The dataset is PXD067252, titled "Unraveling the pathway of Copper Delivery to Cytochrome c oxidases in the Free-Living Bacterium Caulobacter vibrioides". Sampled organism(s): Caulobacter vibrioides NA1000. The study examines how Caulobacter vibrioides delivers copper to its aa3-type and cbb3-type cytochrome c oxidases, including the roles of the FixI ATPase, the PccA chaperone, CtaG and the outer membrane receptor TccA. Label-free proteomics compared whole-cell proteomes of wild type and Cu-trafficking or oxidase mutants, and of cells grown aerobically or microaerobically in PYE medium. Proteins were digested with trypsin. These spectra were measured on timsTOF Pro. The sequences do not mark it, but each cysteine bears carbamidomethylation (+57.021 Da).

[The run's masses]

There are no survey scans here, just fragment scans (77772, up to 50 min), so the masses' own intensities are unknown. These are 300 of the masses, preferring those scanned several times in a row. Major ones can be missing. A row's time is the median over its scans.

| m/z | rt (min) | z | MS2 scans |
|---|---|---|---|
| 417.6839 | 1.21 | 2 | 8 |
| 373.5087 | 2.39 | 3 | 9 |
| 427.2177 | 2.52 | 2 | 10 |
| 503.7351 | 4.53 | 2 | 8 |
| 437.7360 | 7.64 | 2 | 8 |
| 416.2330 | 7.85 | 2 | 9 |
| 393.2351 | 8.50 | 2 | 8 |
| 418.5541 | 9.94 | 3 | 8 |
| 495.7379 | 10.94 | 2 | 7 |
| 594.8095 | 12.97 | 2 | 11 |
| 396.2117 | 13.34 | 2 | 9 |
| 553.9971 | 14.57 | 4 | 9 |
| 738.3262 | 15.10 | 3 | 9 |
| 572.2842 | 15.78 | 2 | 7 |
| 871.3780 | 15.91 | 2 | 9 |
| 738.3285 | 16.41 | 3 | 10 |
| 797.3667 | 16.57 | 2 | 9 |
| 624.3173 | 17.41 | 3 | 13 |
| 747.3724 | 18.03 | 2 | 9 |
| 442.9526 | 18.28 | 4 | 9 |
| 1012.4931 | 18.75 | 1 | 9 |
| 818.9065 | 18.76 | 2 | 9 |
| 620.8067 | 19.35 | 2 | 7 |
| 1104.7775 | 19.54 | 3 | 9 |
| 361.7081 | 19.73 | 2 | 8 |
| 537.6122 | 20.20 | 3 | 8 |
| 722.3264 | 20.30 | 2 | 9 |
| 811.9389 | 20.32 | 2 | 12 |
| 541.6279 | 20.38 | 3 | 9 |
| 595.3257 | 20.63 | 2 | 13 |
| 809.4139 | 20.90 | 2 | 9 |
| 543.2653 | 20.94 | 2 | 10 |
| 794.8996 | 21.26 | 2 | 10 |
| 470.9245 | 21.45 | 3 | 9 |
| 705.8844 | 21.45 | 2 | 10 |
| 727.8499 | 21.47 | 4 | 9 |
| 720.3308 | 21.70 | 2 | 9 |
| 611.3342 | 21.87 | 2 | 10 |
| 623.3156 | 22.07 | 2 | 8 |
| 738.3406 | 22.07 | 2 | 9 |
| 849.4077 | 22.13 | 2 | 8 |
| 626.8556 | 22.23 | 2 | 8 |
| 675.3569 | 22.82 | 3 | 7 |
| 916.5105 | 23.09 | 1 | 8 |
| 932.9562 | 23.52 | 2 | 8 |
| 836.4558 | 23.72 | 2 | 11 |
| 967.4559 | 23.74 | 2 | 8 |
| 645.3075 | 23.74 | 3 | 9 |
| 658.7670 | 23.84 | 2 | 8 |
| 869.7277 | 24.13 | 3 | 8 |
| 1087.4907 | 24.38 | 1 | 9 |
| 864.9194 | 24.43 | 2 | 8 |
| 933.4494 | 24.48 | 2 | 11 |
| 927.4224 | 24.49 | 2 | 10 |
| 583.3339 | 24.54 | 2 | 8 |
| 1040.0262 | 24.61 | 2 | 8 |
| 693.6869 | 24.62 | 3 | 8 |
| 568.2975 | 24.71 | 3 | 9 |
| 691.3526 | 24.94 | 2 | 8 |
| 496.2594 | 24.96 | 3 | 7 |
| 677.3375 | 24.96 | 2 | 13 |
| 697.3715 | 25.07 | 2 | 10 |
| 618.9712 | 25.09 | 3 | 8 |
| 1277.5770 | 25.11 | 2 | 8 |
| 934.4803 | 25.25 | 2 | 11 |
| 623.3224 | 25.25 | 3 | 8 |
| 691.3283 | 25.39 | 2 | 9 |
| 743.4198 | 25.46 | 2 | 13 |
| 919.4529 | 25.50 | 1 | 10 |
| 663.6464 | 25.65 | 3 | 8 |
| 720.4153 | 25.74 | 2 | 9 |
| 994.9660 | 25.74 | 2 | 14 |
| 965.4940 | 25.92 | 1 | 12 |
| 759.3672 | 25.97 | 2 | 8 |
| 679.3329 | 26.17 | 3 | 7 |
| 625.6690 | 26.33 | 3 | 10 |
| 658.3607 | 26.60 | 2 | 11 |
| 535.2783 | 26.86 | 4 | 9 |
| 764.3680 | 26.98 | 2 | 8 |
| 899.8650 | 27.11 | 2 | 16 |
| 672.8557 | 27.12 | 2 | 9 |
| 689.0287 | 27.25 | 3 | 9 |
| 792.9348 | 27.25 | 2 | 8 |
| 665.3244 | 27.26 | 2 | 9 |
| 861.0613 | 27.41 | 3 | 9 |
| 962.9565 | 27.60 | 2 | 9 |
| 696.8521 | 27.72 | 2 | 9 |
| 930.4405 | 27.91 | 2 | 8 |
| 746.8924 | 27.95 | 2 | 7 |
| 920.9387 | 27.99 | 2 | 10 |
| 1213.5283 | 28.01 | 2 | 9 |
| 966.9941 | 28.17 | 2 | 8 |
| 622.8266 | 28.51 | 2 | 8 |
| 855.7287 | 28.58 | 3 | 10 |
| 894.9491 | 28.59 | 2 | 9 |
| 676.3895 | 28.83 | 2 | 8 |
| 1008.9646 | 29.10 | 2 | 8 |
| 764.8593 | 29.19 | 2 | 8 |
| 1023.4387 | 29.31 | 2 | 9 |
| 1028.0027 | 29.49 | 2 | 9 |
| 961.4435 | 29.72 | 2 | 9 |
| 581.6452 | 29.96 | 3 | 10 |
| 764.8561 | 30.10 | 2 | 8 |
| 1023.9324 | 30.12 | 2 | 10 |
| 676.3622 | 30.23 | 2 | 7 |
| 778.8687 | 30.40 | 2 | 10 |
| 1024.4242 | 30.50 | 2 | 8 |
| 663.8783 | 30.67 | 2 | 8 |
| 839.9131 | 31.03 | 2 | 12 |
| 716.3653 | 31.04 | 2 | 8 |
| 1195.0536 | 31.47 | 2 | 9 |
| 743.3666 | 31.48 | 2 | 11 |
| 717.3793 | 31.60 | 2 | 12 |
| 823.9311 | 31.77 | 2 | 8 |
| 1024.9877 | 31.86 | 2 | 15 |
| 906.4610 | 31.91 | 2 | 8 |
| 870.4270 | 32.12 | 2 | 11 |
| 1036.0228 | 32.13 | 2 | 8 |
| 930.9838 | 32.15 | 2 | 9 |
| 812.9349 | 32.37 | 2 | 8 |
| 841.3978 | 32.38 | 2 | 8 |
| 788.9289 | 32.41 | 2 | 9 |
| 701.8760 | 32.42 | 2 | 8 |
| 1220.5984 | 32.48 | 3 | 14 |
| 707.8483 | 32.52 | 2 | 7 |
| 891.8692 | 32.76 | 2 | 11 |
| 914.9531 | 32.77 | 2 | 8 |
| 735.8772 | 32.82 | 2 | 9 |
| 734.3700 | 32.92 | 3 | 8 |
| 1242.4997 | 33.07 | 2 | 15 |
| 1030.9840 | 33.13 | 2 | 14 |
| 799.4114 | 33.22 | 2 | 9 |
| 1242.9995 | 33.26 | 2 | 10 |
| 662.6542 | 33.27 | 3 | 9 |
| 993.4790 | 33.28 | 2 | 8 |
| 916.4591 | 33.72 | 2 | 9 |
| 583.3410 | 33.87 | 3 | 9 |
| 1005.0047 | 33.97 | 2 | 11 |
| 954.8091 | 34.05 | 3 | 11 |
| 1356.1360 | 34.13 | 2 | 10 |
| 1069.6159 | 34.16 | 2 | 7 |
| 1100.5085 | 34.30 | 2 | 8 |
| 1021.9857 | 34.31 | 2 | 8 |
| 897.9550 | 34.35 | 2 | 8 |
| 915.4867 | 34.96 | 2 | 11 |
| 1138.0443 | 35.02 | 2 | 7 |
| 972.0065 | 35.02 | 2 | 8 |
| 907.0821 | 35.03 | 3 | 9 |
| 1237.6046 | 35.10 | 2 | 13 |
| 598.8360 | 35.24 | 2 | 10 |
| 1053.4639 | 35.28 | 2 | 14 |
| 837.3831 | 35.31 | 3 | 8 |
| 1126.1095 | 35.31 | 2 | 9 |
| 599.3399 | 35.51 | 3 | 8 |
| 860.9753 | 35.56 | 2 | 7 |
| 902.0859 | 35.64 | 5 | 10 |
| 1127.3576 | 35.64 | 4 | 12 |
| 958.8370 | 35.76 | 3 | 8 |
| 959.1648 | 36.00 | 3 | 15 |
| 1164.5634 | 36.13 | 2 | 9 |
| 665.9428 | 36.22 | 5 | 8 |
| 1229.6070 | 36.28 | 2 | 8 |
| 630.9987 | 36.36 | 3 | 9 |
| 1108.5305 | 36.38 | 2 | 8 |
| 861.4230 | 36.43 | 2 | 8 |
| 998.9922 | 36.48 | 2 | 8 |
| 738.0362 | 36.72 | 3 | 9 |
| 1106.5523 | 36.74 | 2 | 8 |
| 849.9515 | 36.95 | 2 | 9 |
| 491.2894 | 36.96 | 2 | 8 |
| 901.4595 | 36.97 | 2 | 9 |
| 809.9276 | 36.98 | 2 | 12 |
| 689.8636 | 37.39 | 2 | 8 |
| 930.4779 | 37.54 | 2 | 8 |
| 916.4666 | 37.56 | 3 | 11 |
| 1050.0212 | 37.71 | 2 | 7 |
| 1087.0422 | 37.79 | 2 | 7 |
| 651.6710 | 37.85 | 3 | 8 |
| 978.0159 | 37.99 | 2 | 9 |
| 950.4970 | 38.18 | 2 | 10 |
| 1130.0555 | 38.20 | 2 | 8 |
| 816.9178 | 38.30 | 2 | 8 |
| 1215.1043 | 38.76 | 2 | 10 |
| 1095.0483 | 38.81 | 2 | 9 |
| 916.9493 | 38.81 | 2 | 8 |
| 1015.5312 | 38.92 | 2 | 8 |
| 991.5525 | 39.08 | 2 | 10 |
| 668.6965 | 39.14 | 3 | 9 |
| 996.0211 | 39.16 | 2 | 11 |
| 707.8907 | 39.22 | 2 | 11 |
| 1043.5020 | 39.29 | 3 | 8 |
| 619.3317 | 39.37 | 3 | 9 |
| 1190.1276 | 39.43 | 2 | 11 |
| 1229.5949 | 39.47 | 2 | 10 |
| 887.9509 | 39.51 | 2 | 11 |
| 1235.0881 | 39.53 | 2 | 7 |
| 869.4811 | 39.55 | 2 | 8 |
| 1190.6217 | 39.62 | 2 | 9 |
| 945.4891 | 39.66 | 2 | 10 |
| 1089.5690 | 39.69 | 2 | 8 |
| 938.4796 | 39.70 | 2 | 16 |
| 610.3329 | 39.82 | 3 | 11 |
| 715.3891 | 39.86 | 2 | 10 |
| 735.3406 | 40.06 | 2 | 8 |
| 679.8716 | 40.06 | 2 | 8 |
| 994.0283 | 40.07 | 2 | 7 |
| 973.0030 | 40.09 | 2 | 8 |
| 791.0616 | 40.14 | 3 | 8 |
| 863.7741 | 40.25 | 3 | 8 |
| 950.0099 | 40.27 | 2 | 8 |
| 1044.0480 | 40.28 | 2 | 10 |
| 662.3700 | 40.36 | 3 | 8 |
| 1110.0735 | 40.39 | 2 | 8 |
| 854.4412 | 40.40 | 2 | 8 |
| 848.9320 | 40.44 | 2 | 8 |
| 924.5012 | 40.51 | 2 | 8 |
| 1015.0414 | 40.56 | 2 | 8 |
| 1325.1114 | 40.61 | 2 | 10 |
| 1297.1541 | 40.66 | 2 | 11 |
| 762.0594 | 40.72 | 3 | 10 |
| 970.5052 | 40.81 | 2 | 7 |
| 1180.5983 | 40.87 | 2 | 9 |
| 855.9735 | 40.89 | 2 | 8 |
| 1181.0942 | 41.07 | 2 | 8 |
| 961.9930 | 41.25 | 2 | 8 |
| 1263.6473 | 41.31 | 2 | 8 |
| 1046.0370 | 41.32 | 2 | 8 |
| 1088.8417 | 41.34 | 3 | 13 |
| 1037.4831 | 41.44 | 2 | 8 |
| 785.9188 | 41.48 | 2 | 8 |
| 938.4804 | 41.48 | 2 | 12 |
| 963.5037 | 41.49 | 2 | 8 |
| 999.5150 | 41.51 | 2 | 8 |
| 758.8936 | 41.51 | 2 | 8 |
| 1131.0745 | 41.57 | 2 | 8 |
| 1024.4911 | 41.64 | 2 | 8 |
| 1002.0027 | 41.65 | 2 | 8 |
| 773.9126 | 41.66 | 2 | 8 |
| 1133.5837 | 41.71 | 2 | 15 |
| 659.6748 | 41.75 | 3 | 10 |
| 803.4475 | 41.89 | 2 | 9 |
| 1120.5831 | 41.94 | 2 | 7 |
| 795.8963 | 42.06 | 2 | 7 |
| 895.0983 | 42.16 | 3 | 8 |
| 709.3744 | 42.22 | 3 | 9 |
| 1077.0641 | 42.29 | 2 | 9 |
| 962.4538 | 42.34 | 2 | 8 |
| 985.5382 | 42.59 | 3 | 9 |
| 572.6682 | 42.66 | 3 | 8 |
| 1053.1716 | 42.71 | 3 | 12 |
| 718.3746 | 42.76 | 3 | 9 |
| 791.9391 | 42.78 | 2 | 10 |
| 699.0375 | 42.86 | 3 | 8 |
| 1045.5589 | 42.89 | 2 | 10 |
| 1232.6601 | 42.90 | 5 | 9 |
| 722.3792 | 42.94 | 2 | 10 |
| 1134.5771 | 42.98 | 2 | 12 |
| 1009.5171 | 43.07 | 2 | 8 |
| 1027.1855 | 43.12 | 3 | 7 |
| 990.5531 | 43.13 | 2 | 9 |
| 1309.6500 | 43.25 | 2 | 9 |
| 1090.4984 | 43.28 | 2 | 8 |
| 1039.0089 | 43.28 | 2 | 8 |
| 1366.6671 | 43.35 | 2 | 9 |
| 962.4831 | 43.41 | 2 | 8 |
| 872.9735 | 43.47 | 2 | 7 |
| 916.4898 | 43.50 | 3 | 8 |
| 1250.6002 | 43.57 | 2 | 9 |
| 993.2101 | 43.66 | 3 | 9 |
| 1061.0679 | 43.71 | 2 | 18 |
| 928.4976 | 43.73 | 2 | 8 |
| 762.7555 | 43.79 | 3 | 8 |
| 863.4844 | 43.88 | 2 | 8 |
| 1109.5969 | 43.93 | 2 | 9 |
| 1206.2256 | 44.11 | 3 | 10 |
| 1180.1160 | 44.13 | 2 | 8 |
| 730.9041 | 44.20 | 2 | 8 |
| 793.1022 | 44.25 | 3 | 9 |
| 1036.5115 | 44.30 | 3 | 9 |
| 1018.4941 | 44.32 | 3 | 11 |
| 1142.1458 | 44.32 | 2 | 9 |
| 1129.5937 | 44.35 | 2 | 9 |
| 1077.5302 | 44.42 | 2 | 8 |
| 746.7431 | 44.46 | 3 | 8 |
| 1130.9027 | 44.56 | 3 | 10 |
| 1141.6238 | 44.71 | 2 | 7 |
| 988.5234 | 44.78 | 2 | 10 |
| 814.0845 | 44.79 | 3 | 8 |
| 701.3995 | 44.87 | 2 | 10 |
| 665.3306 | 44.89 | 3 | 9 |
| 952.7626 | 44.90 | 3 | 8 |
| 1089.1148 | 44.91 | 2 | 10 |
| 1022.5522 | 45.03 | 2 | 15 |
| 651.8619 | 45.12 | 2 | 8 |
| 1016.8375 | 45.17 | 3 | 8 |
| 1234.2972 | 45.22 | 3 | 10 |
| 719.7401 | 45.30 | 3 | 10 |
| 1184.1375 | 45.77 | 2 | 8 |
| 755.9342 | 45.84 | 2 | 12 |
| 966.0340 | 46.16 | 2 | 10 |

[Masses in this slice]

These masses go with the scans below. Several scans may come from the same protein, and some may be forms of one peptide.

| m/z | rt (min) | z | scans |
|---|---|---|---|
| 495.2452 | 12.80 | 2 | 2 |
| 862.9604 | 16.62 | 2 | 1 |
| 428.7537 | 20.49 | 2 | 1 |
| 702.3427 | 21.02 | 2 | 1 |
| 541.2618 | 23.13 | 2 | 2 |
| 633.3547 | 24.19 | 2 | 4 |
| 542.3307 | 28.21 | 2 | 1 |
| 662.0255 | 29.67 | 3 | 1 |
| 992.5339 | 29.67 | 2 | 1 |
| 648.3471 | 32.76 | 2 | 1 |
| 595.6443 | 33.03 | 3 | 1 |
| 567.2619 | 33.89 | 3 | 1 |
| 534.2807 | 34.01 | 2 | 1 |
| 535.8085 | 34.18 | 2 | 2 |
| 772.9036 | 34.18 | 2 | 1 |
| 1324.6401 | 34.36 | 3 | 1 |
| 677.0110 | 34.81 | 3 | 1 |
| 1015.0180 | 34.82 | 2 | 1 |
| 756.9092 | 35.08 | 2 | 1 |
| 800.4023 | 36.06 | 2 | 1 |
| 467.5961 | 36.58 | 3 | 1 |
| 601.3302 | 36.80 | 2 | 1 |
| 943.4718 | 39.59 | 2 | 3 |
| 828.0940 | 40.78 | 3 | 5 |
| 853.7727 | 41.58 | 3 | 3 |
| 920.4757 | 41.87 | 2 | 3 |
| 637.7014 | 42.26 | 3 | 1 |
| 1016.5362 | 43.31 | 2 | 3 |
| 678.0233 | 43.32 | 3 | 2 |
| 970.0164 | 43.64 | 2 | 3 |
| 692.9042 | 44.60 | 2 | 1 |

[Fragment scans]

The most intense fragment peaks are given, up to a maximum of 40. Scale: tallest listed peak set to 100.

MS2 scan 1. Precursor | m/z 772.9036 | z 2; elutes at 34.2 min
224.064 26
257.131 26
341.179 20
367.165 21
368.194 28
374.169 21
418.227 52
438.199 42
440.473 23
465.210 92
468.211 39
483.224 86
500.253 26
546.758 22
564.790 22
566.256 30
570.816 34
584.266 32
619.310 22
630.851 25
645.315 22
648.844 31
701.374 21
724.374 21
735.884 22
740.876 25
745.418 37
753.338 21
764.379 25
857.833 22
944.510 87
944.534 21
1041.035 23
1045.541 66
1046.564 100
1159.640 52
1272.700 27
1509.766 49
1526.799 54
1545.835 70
Possible identities:
#1 GSAGNLTGDQLLEAAK (probable, 90%)
Fragment matches: y9 (944.510), b6-NH3 (483.224), y10 (1045.541), y4 (418.227), y11-H2O++ (570.816), b7-NH3 (584.266), y12 (1272.700), b6 (500.253), prec-NH3++ (764.379), y15-NH3++ (735.884)

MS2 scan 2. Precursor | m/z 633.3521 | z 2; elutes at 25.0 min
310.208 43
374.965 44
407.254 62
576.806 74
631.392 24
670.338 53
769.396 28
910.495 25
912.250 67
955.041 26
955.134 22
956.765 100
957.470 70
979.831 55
Possible identities:
#1 IQALAVAETGHR (probable, 90%)
Fragment matches: y11++ (576.806), y6 (670.338), y7 (769.396)

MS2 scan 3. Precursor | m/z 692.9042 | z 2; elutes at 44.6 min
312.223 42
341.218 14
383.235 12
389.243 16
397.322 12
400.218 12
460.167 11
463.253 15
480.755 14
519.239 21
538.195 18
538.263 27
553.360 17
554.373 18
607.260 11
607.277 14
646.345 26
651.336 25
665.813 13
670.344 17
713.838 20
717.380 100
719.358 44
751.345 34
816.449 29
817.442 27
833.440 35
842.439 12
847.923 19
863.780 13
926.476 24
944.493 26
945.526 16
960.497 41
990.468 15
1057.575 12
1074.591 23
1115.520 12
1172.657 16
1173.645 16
Possible identities:
#1 LVVLQLLSEGADK (probable, 90%)
Fragment matches: y7 (719.358), b3 (312.223), y9 (960.497), y5 (519.239), y11 (1172.657), y9++ (480.755), VLQ internal (341.218)
Apparently also in the isolation window: TAHEVLAELGHNNDPLLQVAQELEK, 4+, precursor 692.86. Ions: b5 (538.263), y5 (646.345), y6 (717.380), y7 (816.449)

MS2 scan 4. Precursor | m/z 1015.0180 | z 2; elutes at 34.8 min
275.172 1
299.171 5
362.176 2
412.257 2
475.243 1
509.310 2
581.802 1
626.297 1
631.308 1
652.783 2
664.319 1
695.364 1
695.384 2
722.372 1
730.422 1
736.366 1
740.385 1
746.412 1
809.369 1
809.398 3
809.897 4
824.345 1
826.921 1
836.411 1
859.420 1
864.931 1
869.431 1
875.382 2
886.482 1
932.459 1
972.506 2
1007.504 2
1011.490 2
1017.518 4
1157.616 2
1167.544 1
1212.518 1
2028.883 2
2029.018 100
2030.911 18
Possible identities:
#1 ALNIPADHSVALYSGNMAGK (probable, 90%)
Fragment matches: prec (2029.018), b3 (299.171), y16++ 13C (809.897), y16++ (809.398), b5 (509.310), y10 (1011.490), b4 (412.257), y7 (664.319), b7 (695.364), b17-NH3++ (869.431), y3 (275.172), y8-H2O (809.369)

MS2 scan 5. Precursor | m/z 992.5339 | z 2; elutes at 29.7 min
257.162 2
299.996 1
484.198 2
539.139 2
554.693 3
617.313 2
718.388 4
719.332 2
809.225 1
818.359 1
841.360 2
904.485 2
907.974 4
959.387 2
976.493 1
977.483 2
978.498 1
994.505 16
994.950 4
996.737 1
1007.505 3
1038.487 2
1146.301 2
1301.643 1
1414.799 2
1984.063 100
Possible identities:
#1 GISAVVRPAGVSGDTSGGGLAR (uncertain, 60%)
Fragment matches: prec (1984.063), y8 (718.388), y11 (977.483), y15 (1301.643)

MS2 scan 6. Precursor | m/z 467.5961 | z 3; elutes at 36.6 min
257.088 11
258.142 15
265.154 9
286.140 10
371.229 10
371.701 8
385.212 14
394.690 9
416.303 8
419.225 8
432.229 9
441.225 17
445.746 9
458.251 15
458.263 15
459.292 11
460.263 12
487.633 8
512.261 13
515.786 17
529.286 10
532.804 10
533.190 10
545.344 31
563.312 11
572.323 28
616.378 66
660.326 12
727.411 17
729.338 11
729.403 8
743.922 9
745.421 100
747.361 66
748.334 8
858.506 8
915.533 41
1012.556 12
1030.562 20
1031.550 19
Possible identities:
#1 SAVIDGLEAELKR (secure, 99%)
Fragment matches: y6 (745.421), y5 (616.378), y8 (915.533), y4 (545.344), y10++ (572.323), y9 (1030.562), y9++ (515.786), y6-H2O (727.411), b3 (258.142), y8++ (458.263), VIDG internal (385.212), y9-H2O (1012.556), y10-H2O++ (563.312), IDG internal (286.140), b4 (371.229), y7 (858.506), y3 (416.303)

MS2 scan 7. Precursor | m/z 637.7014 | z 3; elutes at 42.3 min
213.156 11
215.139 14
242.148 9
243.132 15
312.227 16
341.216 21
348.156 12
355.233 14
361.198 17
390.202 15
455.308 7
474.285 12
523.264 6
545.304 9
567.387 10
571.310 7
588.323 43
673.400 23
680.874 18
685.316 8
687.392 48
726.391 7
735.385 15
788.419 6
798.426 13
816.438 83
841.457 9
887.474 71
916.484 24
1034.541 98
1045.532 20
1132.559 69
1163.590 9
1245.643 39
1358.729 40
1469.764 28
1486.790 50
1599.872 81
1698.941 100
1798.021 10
Compared with scan 3, this peptide measures about 526.29 Da heavier. Shared peaks include that scan's b3. Moved by the same mass: scan 3's y5 to 1045.532 (y10 here), y7 to 1245.643 (y12 here), y9 to 1486.790 (y14 here), y11 to 1698.941 (y16 here).
Possible identities:
#1 LVVLQLLSEGADKEAVAR (secure, 99%)
Fragment matches: y16 (1698.941), y15 (1599.872), y11 (1132.559), y14 (1486.790), y13 (1358.729), y12 (1245.643), y14-NH3 (1469.764), y9 (916.484), y6 (673.400), VLQ internal (341.216), y10 (1045.532), b3 (312.227), y14-NH3++ (735.385), LQL internal (355.233), y17 (1798.021), y5 (545.304), LQ internal (242.148), y8-H2O (841.457), y10++ (523.264), y7 (788.419)

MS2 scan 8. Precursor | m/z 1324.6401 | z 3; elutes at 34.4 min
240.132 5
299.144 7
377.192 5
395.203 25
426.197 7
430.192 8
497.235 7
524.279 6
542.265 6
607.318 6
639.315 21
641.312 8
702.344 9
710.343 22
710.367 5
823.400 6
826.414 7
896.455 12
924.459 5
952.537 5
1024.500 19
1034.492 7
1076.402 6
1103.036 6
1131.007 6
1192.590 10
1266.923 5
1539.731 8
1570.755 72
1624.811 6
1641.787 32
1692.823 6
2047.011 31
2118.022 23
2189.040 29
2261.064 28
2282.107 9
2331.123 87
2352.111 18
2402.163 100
Possible identities: no confident match

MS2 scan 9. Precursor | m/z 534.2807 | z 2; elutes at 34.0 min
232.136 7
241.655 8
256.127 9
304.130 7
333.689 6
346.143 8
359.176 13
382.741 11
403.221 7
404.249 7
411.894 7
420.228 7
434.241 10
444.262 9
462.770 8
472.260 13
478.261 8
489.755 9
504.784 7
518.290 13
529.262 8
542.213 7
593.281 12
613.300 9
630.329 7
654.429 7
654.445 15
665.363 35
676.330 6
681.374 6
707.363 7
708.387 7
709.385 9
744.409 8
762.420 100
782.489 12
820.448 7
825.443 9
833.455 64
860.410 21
Possible identities:
#1 AYAPFNLSGK (secure, 99%)
Fragment matches: y7 (762.420), y8 (833.455), y6 (665.363), y5 (518.290), PFNL internal (472.260), y9-H2O++ (489.755), y7-H2O (744.409), y4 (404.249)

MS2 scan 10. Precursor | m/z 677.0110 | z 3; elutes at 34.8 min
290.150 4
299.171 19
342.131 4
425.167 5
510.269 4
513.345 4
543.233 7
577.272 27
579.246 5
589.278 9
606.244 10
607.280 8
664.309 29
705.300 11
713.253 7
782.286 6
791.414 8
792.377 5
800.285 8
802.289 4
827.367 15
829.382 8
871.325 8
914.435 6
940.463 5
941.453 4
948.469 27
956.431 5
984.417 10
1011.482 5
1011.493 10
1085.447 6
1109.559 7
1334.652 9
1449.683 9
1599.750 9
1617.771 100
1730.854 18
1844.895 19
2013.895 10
Same neutral mass as scan 4, at another charge and at about the same time. The peaks in common include scan 4's b3, y7 and y10.
Possible identities:
#1 ALNIPADHSVALYSGNMAGK (secure, 99%)
Fragment matches: y16 (1617.771), y7 (664.309), y6 (577.272), b3 (299.171), y18 (1844.895), y17 (1730.854), y8 (827.367), y10 (1011.493), y14 (1449.683), y13 (1334.652), y16-H2O (1599.750), PADHSV internal (607.280), y18-NH3++ (914.435), y9 (940.463)

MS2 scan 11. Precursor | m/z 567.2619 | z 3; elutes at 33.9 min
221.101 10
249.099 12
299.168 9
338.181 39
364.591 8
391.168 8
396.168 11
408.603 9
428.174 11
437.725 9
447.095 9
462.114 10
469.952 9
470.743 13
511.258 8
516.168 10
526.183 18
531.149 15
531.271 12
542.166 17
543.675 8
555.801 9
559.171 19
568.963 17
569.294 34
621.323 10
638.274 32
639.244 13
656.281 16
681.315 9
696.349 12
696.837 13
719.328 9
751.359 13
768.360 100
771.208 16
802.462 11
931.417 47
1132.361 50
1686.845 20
Possible identities:
#1 QHFGGEIYSLDDYR (probable, 90%)
Fragment matches: y6 (768.360), y7 (931.417), y2 (338.181), b6-H2O (638.274), b6 (656.281), b6-NH3 (639.244), b7-H2O (751.359), b2-NH3 (249.099), b3-NH3 (396.168), y5 (681.315)

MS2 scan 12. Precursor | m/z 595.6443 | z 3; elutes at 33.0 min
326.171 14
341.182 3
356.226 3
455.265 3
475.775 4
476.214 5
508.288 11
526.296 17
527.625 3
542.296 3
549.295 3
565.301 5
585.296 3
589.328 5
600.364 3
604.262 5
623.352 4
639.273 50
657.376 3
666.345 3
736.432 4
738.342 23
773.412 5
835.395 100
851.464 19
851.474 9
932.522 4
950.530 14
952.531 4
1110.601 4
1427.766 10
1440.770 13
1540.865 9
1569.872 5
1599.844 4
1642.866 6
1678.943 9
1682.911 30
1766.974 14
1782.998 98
Possible identities:
#1 GKTPAAPLDVPVYEDGR (secure, 99%)
Fragment matches: y7 (835.395), y5 (639.273), y6 (738.342), b9 (851.464), b6 (526.296), b10 (950.530), PLD internal (326.171), b6-H2O (508.288), PAAPLD internal (565.301), PVYED internal (604.262), y4 (476.214), b10-H2O (932.522), b8 (736.432), b10++ (475.775), b7 (623.352), TPAA internal (341.182), b5 (455.265)

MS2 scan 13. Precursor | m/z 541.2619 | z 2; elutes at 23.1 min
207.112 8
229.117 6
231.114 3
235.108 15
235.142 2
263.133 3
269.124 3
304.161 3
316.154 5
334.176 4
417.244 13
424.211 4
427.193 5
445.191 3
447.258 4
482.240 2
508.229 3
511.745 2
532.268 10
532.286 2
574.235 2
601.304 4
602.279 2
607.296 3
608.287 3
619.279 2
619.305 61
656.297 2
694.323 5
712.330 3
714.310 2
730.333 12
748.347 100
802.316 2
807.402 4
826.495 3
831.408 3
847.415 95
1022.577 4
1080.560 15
Possible identities:
#1 AYVESDLER (secure, 99%)
Fragment matches: y6 (748.347), y7 (847.415), y5 (619.305), b2 (235.108), y3 (417.244), y6-H2O (730.333), y4 (532.268), a2 (207.112), VE internal (229.117), y7++ (424.211), b3 (334.176), y2 (304.161), ESDL internal (445.191), y5-NH3 (602.279)

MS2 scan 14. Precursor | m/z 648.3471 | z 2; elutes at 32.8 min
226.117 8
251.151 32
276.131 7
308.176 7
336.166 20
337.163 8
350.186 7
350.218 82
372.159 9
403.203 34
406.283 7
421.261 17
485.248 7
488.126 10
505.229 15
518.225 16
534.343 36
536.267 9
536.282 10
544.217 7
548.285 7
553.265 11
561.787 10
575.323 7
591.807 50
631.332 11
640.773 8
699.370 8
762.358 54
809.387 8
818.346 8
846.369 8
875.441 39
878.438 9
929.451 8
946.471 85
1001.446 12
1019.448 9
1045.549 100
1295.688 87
Possible identities:
#1 LHVAIIMDGNGR (secure, 99%)
Fragment matches: y10 (1045.549), prec (1295.688), y9 (946.471), b3 (350.218), y7 (762.358), y11++ (591.807), y8 (875.441), b5 (534.343), y4 (403.203), b2 (251.151), b4 (421.261), y5 (518.225), y9-NH3 (929.451)

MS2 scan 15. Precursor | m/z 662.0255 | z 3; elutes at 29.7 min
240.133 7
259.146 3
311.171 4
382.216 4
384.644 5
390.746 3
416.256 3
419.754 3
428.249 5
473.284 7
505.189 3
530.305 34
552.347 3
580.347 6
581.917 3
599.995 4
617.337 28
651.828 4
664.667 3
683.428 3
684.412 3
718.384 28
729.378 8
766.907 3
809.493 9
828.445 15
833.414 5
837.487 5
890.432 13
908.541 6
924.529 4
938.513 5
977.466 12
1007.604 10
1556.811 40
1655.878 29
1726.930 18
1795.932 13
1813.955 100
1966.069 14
Possible identities:
#1 GISAVVRPAGVSGDTSGGGLAR (secure, 99%)
Fragment matches: y20 (1813.955), y17 (1556.811), y6 (530.305), y18 (1655.878), y7 (617.337), y8 (718.384), y19 (1726.930), y18++ (828.445), y10 (890.432), y20-H2O (1795.932), y11 (977.466), b11 (1007.604), y16++ (729.378), b3-H2O (240.133), y5 (473.284), b10 (908.541), b5 (428.249), y9 (833.414), b4-H2O (311.171), b7 (683.428), y4 (416.256), b8++ (390.746)

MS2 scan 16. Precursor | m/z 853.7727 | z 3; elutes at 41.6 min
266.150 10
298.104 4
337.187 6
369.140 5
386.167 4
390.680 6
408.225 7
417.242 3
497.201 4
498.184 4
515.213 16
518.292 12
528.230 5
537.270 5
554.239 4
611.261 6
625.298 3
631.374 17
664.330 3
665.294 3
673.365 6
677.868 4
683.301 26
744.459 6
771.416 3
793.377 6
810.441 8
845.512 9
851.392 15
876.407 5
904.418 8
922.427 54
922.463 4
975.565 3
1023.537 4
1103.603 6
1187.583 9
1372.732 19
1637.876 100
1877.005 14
Possible identities:
#1 QDAAEPAPAAPPAPTAEETLLTEIR (secure, 99%)
Fragment matches: y15 (1637.876), b10 (922.427), b7 (683.301), y12 (1372.732), y5 (631.374), b5 (515.213), b9 (851.392), y18 (1877.005), y4 (518.292), PAP internal (266.150), y7 (845.512), b13 (1187.583), b10-H2O (904.418), y15-H2O++ (810.441), PAPAA internal (408.225), PAPA internal (337.187), y9 (1103.603), y6 (744.459), PTAEE internal (528.230), b4-NH3 (369.140), b5-NH3 (498.184), b3-NH3 (298.104), b5-H2O (497.201), b4 (386.167), y12-H2O++ (677.868), y3 (417.242), b7-H2O (665.294)

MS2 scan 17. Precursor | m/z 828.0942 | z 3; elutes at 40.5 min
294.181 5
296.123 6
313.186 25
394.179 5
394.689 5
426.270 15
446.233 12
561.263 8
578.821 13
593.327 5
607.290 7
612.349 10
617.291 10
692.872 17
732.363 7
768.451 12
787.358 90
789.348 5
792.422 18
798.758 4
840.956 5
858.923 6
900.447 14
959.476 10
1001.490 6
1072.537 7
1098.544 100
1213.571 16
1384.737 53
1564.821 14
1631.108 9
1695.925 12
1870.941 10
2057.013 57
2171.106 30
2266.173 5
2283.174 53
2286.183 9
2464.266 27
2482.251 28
Possible identities:
#1 AQLIWRPYQLDPTLPEDGVDR (secure, 99%)
Fragment matches: y10 (1098.544), y7 (787.358), y17 (2057.013), b11 (1384.737), y19 (2283.174), b3 (313.186), b11++ (692.872), y11 (1213.571), b4 (426.270), y8 (900.447), b13-H2O (1564.821), b9++ (578.821), b6 (768.451), y4 (446.233), b14 (1695.925), PYQLD internal (617.291), y16 (1870.941), b5 (612.349), y5 (561.263), y11++ (607.290), y9 (1001.490), y19-NH3 (2266.173), y7++ (394.179)

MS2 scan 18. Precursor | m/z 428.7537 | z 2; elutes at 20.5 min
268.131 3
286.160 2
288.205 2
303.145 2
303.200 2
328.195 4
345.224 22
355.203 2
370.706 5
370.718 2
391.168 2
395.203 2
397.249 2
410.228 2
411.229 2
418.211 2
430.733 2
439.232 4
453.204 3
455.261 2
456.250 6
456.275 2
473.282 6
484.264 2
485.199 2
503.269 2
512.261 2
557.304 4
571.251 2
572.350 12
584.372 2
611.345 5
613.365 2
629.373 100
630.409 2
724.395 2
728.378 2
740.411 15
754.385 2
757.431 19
Possible identities:
#1 VQGVQGLR (secure, 99%)
Fragment matches: y6 (629.373), y3 (345.224), y7 (757.431), y7-NH3 (740.411), y5 (572.350), y4 (473.282), y7-NH3++ (370.706), y3-NH3 (328.195), b3-NH3 (268.131), y2 (288.205)

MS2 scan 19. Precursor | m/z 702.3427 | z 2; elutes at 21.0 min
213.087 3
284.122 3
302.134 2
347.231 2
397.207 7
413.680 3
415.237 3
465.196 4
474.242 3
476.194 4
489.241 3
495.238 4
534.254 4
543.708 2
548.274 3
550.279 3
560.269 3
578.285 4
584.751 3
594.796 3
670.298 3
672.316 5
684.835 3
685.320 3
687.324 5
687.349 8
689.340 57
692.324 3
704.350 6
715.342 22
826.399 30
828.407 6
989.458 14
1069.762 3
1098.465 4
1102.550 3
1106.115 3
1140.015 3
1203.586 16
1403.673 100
Possible identities:
#1 AETIYHPVGTCR (probable, 90%)
Fragment matches: prec (1403.673), y6 (689.340), y7 (826.399), b6 (715.342), y10 (1203.586), y8 (989.458), a6 (687.349), b4-H2O (397.207), y6-NH3 (672.316), b5 (578.285), y8++ (495.238), y4-NH3 (476.194), y9 (1102.550), b5-H2O (560.269), b3-H2O (284.122), b3 (302.134)

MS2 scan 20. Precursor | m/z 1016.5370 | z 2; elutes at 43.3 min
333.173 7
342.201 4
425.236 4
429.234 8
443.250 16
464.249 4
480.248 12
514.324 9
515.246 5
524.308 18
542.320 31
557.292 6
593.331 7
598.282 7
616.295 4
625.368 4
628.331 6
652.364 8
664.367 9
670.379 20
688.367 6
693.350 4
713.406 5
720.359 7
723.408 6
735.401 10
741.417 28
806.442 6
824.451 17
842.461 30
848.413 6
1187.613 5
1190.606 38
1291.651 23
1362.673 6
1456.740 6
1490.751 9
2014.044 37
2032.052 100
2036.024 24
Possible identities:
#1 LLDTVQATPADTAAALFGEK (secure, 99%)
Fragment matches: prec (2032.052), y12 (1190.606), b5 (542.320), b8 (842.461), b7 (741.417), y13 (1291.651), b6 (670.379), b5-H2O (524.308), b8-H2O (824.451), b4 (443.250), y4 (480.248), y7 (735.401), a5 (514.324), y15 (1490.751), y6 (664.367), LDTV internal (429.234), b6-H2O (652.364), y5 (593.331), y3 (333.173), y8 (806.442), b7-H2O (723.408), b4-H2O (425.236), b3 (342.201)

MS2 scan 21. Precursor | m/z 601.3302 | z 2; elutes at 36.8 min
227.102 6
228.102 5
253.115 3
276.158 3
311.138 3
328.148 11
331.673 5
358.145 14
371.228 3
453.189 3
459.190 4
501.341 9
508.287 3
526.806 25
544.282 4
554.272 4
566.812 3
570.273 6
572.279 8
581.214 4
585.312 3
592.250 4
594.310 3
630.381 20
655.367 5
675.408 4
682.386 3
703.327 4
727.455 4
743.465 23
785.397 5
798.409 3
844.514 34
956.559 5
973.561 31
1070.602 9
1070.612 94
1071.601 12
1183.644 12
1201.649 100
Possible identities:
#1 MPETIEIQLK (secure, 99%)
Fragment matches: prec (1201.649), y9 (1070.612), y7 (844.514), y8 (973.561), y9-H2O++ (526.806), y6 (743.465), y5 (630.381), b3 (358.145), PET internal (328.148), y4 (501.341), b5 (572.279), PE internal (227.102), b5-H2O (554.272), b4 (459.190), a5 (544.282), y3-NH3 (371.228)

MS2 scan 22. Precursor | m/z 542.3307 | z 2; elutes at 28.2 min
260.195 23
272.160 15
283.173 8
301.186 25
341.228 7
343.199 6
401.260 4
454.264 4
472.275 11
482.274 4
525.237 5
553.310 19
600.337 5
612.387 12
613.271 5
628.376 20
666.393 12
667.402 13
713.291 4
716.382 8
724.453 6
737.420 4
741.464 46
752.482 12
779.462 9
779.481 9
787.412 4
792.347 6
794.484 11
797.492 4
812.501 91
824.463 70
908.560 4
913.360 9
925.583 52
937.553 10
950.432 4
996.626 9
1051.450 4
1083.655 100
Possible identities:
#1 SAIALRPDLK (secure, 99%)
Fragment matches: prec (1083.655), y7 (812.501), b8 (824.463), y8 (925.583), y6 (741.464), y2 (260.195), y5 (628.376), b3 (272.160), b6 (612.387), y7-H2O (794.484), y4 (472.275), b9 (937.553), y9 (996.626), ALR internal (341.228), b4 (343.199), LRPD internal (482.274), y8-NH3 (908.560), y4-H2O (454.264)

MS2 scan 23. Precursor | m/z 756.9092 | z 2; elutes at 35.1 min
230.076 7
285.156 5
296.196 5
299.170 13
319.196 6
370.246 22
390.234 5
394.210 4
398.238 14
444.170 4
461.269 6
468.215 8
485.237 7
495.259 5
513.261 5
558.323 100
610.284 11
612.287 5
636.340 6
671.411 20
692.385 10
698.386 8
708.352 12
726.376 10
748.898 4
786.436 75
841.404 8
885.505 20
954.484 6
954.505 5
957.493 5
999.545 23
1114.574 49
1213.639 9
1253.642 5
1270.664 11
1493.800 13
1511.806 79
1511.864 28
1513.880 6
Possible identities: no confident match
Seems to contain ions of: AGIGVDNVDIPAATAK, 2+, precursor 756.41. Ions: b4 (299.170), y3 (319.196), y4 (390.234), b5 (398.238), y5 (461.269), y6 (558.323), y7 (671.411), b8 (726.376), y8 (786.436), b9 (841.404), y9 (885.505), b10 (954.484), y10 (999.545), y11 (1114.574), y12 (1213.639), y13 (1270.664)

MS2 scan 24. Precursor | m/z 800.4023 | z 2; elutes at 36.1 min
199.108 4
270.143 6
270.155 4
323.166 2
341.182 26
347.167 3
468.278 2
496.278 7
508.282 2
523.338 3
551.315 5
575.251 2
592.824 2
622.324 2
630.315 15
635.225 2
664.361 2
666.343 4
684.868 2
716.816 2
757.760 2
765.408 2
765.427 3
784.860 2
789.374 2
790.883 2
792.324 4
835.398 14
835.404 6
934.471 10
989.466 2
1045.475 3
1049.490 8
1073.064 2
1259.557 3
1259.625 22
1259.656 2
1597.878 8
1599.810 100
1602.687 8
Compared with scan 12, this peptide measures about 185.12 Da lighter. Recurring here: scan 12's y7. Moved by the same mass: that scan's b5 to 270.143 (b3 here), b6 to 341.182 (b4 here), b8 to 551.315 (b6 here), b9 to 666.343 (b7 here), b10 to 765.408 (b8 here).
Possible identities:
#1 TPAAPLDVPVYEDGR (secure, 99%)
Fragment matches: b4 (341.182), y11 (1259.625), y11++ (630.315), y7 (835.398), y8 (934.471), y9 (1049.490), b3 (270.143), b6 (551.315), b2 (199.108), b7 (666.343), y3 (347.167), b8 (765.408), b4-H2O (323.166)

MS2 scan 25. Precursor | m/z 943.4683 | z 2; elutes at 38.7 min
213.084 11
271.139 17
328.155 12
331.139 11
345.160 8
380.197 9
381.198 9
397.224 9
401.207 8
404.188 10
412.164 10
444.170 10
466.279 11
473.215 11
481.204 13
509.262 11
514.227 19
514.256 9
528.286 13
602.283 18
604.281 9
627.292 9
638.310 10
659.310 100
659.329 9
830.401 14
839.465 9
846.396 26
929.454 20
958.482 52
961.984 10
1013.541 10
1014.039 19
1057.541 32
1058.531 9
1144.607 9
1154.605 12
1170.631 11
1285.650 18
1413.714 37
Possible identities:
#1 AMAQAGADIVIWGSNPER (probable, 90%)
Fragment matches: y6 (659.310), y8 (958.482), y13 (1413.714), y9 (1057.541), y5 (602.283), y11 (1285.650), AQA internal (271.139), y10 (1170.631), WGS internal (331.139), b5 (473.215), y3 (401.207)

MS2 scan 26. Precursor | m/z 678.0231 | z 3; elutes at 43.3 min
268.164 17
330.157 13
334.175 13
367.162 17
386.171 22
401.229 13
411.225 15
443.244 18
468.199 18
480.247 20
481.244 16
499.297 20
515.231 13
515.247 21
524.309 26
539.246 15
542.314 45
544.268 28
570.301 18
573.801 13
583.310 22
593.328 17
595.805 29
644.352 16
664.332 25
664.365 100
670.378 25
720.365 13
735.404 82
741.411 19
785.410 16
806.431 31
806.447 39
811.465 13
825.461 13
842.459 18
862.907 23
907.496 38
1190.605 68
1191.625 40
Same neutral mass as scan 20, at another charge and at about the same time. The peaks in common include scan 20's b7, b8, y4, y5, y6, y7, y8 and y12.
Possible identities:
#1 LLDTVQATPADTAAALFGEK (secure, 99%)
Fragment matches: y6 (664.365), y7 (735.404), y12 (1190.605), b5 (542.314), y8 (806.447), y9 (907.496), y12++ (595.805), b5-H2O (524.309), b6 (670.378), y4 (480.247), b7 (741.411), b8 (842.459), b4 (443.244), y5 (593.328)

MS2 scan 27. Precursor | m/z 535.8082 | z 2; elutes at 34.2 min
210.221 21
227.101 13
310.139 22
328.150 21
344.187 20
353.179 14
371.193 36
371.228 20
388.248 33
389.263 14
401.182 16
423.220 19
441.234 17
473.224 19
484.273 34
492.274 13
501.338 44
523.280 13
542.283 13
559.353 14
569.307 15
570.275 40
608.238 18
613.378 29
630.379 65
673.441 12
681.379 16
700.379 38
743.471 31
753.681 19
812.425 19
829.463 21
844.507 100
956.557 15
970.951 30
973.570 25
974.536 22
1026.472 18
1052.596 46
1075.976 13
Against scan 21, the neutral mass is about 131.04 Da lighter. The peaks in common include scan 21's y4, y5, y6, y7 and y8. Moved by the same mass: scan 21's b3 to 227.101 (b2 here), b4 to 328.150 (b3 here), b5 to 441.234 (b4 here).
Possible identities:
#1 PETIEIQLK (secure, 99%)
Fragment matches: y7 (844.507), y5 (630.379), y4 (501.338), b5 (570.275), EIQ internal (371.193), IEIQ internal (484.273), y3 (388.248), y6 (743.471), y8 (973.570), b3-H2O (310.139), b3 (328.150), y3-NH3 (371.228), b4-H2O (423.220), ETIE internal (473.224), b4 (441.234), EIQ-H2O internal (353.179), b2 (227.101), a5 (542.283)

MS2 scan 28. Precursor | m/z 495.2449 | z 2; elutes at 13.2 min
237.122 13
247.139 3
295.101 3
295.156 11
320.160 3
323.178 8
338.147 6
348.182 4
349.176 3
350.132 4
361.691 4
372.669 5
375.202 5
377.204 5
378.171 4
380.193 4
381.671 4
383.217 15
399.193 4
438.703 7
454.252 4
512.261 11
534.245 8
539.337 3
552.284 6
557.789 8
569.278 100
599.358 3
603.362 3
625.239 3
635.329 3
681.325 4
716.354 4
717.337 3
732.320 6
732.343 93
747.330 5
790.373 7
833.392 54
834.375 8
Possible identities:
#1 GVTYGEAHR (secure, 99%)
Fragment matches: y5 (569.278), y6 (732.343), y7 (833.392), y3 (383.217), y2-NH3 (295.156), y4 (512.261), EAH internal (338.147)

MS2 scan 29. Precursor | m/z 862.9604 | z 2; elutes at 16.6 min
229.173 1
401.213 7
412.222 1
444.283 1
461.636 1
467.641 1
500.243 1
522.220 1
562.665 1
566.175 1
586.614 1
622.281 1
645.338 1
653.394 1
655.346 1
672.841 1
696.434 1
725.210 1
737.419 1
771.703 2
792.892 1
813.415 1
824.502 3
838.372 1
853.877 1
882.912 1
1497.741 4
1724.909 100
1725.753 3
Possible identities:
#1 VKGPTVAAGYHKDPER (probable, 90%)
Fragment matches: prec (1724.909), y3 (401.213), y14 (1497.741), y15++ (813.415), b7 (653.394)

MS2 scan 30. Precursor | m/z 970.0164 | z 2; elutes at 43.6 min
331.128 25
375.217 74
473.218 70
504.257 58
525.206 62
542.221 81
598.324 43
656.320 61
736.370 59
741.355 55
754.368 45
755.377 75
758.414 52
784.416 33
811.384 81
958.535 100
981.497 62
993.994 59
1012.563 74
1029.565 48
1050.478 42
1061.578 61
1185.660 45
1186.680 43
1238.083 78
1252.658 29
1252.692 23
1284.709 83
Possible identities:
#1 AGDPGGSLVGVASLAAIEGAAR (probable, 90%)
Fragment matches: y10 (958.535), y14 (1284.709), b7 (542.221), b10 (811.384), b12 (981.497), b9-H2O (736.370), y8 (758.414), y11 (1029.565), b9 (754.368), y13 (1185.660), y6-H2O (598.324), b15 (1252.658)

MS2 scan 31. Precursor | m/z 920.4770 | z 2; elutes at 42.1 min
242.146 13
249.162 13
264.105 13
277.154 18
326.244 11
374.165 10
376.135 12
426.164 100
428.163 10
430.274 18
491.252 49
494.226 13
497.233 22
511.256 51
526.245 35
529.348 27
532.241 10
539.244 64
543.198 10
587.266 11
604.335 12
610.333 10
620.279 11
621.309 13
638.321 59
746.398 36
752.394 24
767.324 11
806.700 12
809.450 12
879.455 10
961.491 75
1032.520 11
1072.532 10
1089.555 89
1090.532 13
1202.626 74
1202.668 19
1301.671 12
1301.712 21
Possible identities:
#1 FDYIVIGAGSAGCVLAAR (secure, 99%)
Fragment matches: b3 (426.164), y12 (1089.555), y10 (961.491), y13 (1202.626), b4 (539.244), b5 (638.321), a4 (511.256), DYIV internal (491.252), y7 (746.398), y5 (529.348), y14 (1301.712), y4 (430.274), YI internal (277.154), y11 (1032.520), IVI internal (326.244), b8 (879.455), y12-NH3 (1072.532)

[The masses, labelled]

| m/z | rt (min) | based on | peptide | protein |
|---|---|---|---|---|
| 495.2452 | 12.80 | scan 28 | GVTYGEAHR | Feruloyl-CoA synthetase (A0A0H3CBL8) |
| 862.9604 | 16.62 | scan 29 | VKGPTVAAGYHKDPER | Feruloyl-CoA synthetase (A0A0H3CBL8) |
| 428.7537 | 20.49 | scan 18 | VQGVQGLR | Choline dehydrogenase (A0A0H3CBD0) |
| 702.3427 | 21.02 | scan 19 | AETIYHPVGTCR | Choline dehydrogenase (A0A0H3CBD0) |
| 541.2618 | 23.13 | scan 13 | AYVESDLER | uppS |
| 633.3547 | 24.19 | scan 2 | IQALAVAETGHR | Feruloyl-CoA synthetase (A0A0H3CBL8) |
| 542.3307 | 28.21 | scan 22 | SAIALRPDLK | FrnE protein (A0A0H3C932) |
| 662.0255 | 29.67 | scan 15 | GISAVVRPAGVSGDTSGGGLAR | Acyl-CoA thioesterase I/lysophospholipase (A0A0H3C7J0) |
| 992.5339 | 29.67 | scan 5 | GISAVVRPAGVSGDTSGGGLAR (uncertain) | Acyl-CoA thioesterase I/lysophospholipase (A0A0H3C7J0), if the peptide is right |
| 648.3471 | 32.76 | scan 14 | LHVAIIMDGNGR | uppS |
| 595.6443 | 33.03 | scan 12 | GKTPAAPLDVPVYEDGR | Choline dehydrogenase (A0A0H3CBD0) |
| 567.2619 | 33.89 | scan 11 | QHFGGEIYSLDDYR | Alkaline phosphatase (A0A0H3C7W8) |
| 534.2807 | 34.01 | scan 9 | AYAPFNLSGK | D-xylose 1-dehydrogenase (A0A0H3CF30) |
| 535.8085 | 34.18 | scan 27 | PETIEIQLK | PadR-family transcriptional regulator (A0A0H3CBT0) |
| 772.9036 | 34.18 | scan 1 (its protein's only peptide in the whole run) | GSAGNLTGDQLLEAAK | JmjC domain-containing protein (A0A0H3CBW1) (rests on one peptide) |
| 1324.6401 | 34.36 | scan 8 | no label | - |
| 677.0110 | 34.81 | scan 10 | ALNIPADHSVALYSGNMAGK | GT1/WbuB-like N-acetyl-L-fucosamine transferase (A0A0H3IZA3) |
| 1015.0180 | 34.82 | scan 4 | ALNIPADHSVALYSGNMAGK | GT1/WbuB-like N-acetyl-L-fucosamine transferase (A0A0H3IZA3) |
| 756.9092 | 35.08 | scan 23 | no label | - |
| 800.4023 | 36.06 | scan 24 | TPAAPLDVPVYEDGR | Choline dehydrogenase (A0A0H3CBD0) |
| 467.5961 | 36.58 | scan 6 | SAVIDGLEAELKR | GT1/WbuB-like N-acetyl-L-fucosamine transferase (A0A0H3IZA3) |
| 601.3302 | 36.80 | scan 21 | MPETIEIQLK | PadR-family transcriptional regulator (A0A0H3CBT0) |
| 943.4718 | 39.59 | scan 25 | AMAQAGADIVIWGSNPER | D-xylose 1-dehydrogenase (A0A0H3CF30) |
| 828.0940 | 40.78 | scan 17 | AQLIWRPYQLDPTLPEDGVDR | FrnE protein (A0A0H3C932) |
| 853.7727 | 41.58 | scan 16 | QDAAEPAPAAPPAPTAEETLLTEIR | mscL |
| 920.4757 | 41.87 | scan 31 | FDYIVIGAGSAGCVLAAR | Choline dehydrogenase (A0A0H3CBD0) |
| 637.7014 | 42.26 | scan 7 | LVVLQLLSEGADKEAVAR | FrnE protein (A0A0H3C932) |
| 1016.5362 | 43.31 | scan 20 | LLDTVQATPADTAAALFGEK | Acetyltransferase (A0A0H3C5T4) |
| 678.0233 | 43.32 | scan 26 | LLDTVQATPADTAAALFGEK | Acetyltransferase (A0A0H3C5T4) |
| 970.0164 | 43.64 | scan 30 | AGDPGGSLVGVASLAAIEGAAR | D-xylose 1-dehydrogenase (A0A0H3CF30) |
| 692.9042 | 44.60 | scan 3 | LVVLQLLSEGADK | FrnE protein (A0A0H3C932) |

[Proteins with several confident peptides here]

- Scans 2, 28 and 29: 3 peptides of Feruloyl-CoA synthetase (CCNA_03446, A0A0H3CBL8). These scans cover residues 82-90, 368-379 and 429-444 of its 621 residues.
- Scans 3, 7, 17 and 22: 4 peptides of FrnE protein (CCNA_01919, A0A0H3C932). These scans cover residues 29-59 and 154-171 of its 214 residues.
- Scans 4, 6 and 10: 2 peptides of GT1/WbuB-like N-acetyl-L-fucosamine transferase (CCNA_03998, A0A0H3IZA3). These scans cover residues 235-254 and 407-419 of its 422 residues.
- Scans 9, 25 and 30: 3 peptides of D-xylose 1-dehydrogenase (CCNA_03491, A0A0H3CF30). These scans cover residues 2-11, 29-46 and 140-161 of its 260 residues.
- Scans 12, 18, 19, 24 and 31: 5 peptides of Choline dehydrogenase (CCNA_02725, A0A0H3CBD0). These scans cover residues 6-23, 467-478, 495-502 and 534-550 of its 555 residues.
- Scans 13 and 14: 2 peptides of Isoprenyl transferase (uppS, Q9A707). These scans cover residues 23-34 and 95-103 of its 259 residues.
- Scans 21 and 27: 2 peptides of PadR-family transcriptional regulator (CCNA_03519, A0A0H3CBT0). These scans cover residues 1-10 of its 108 residues.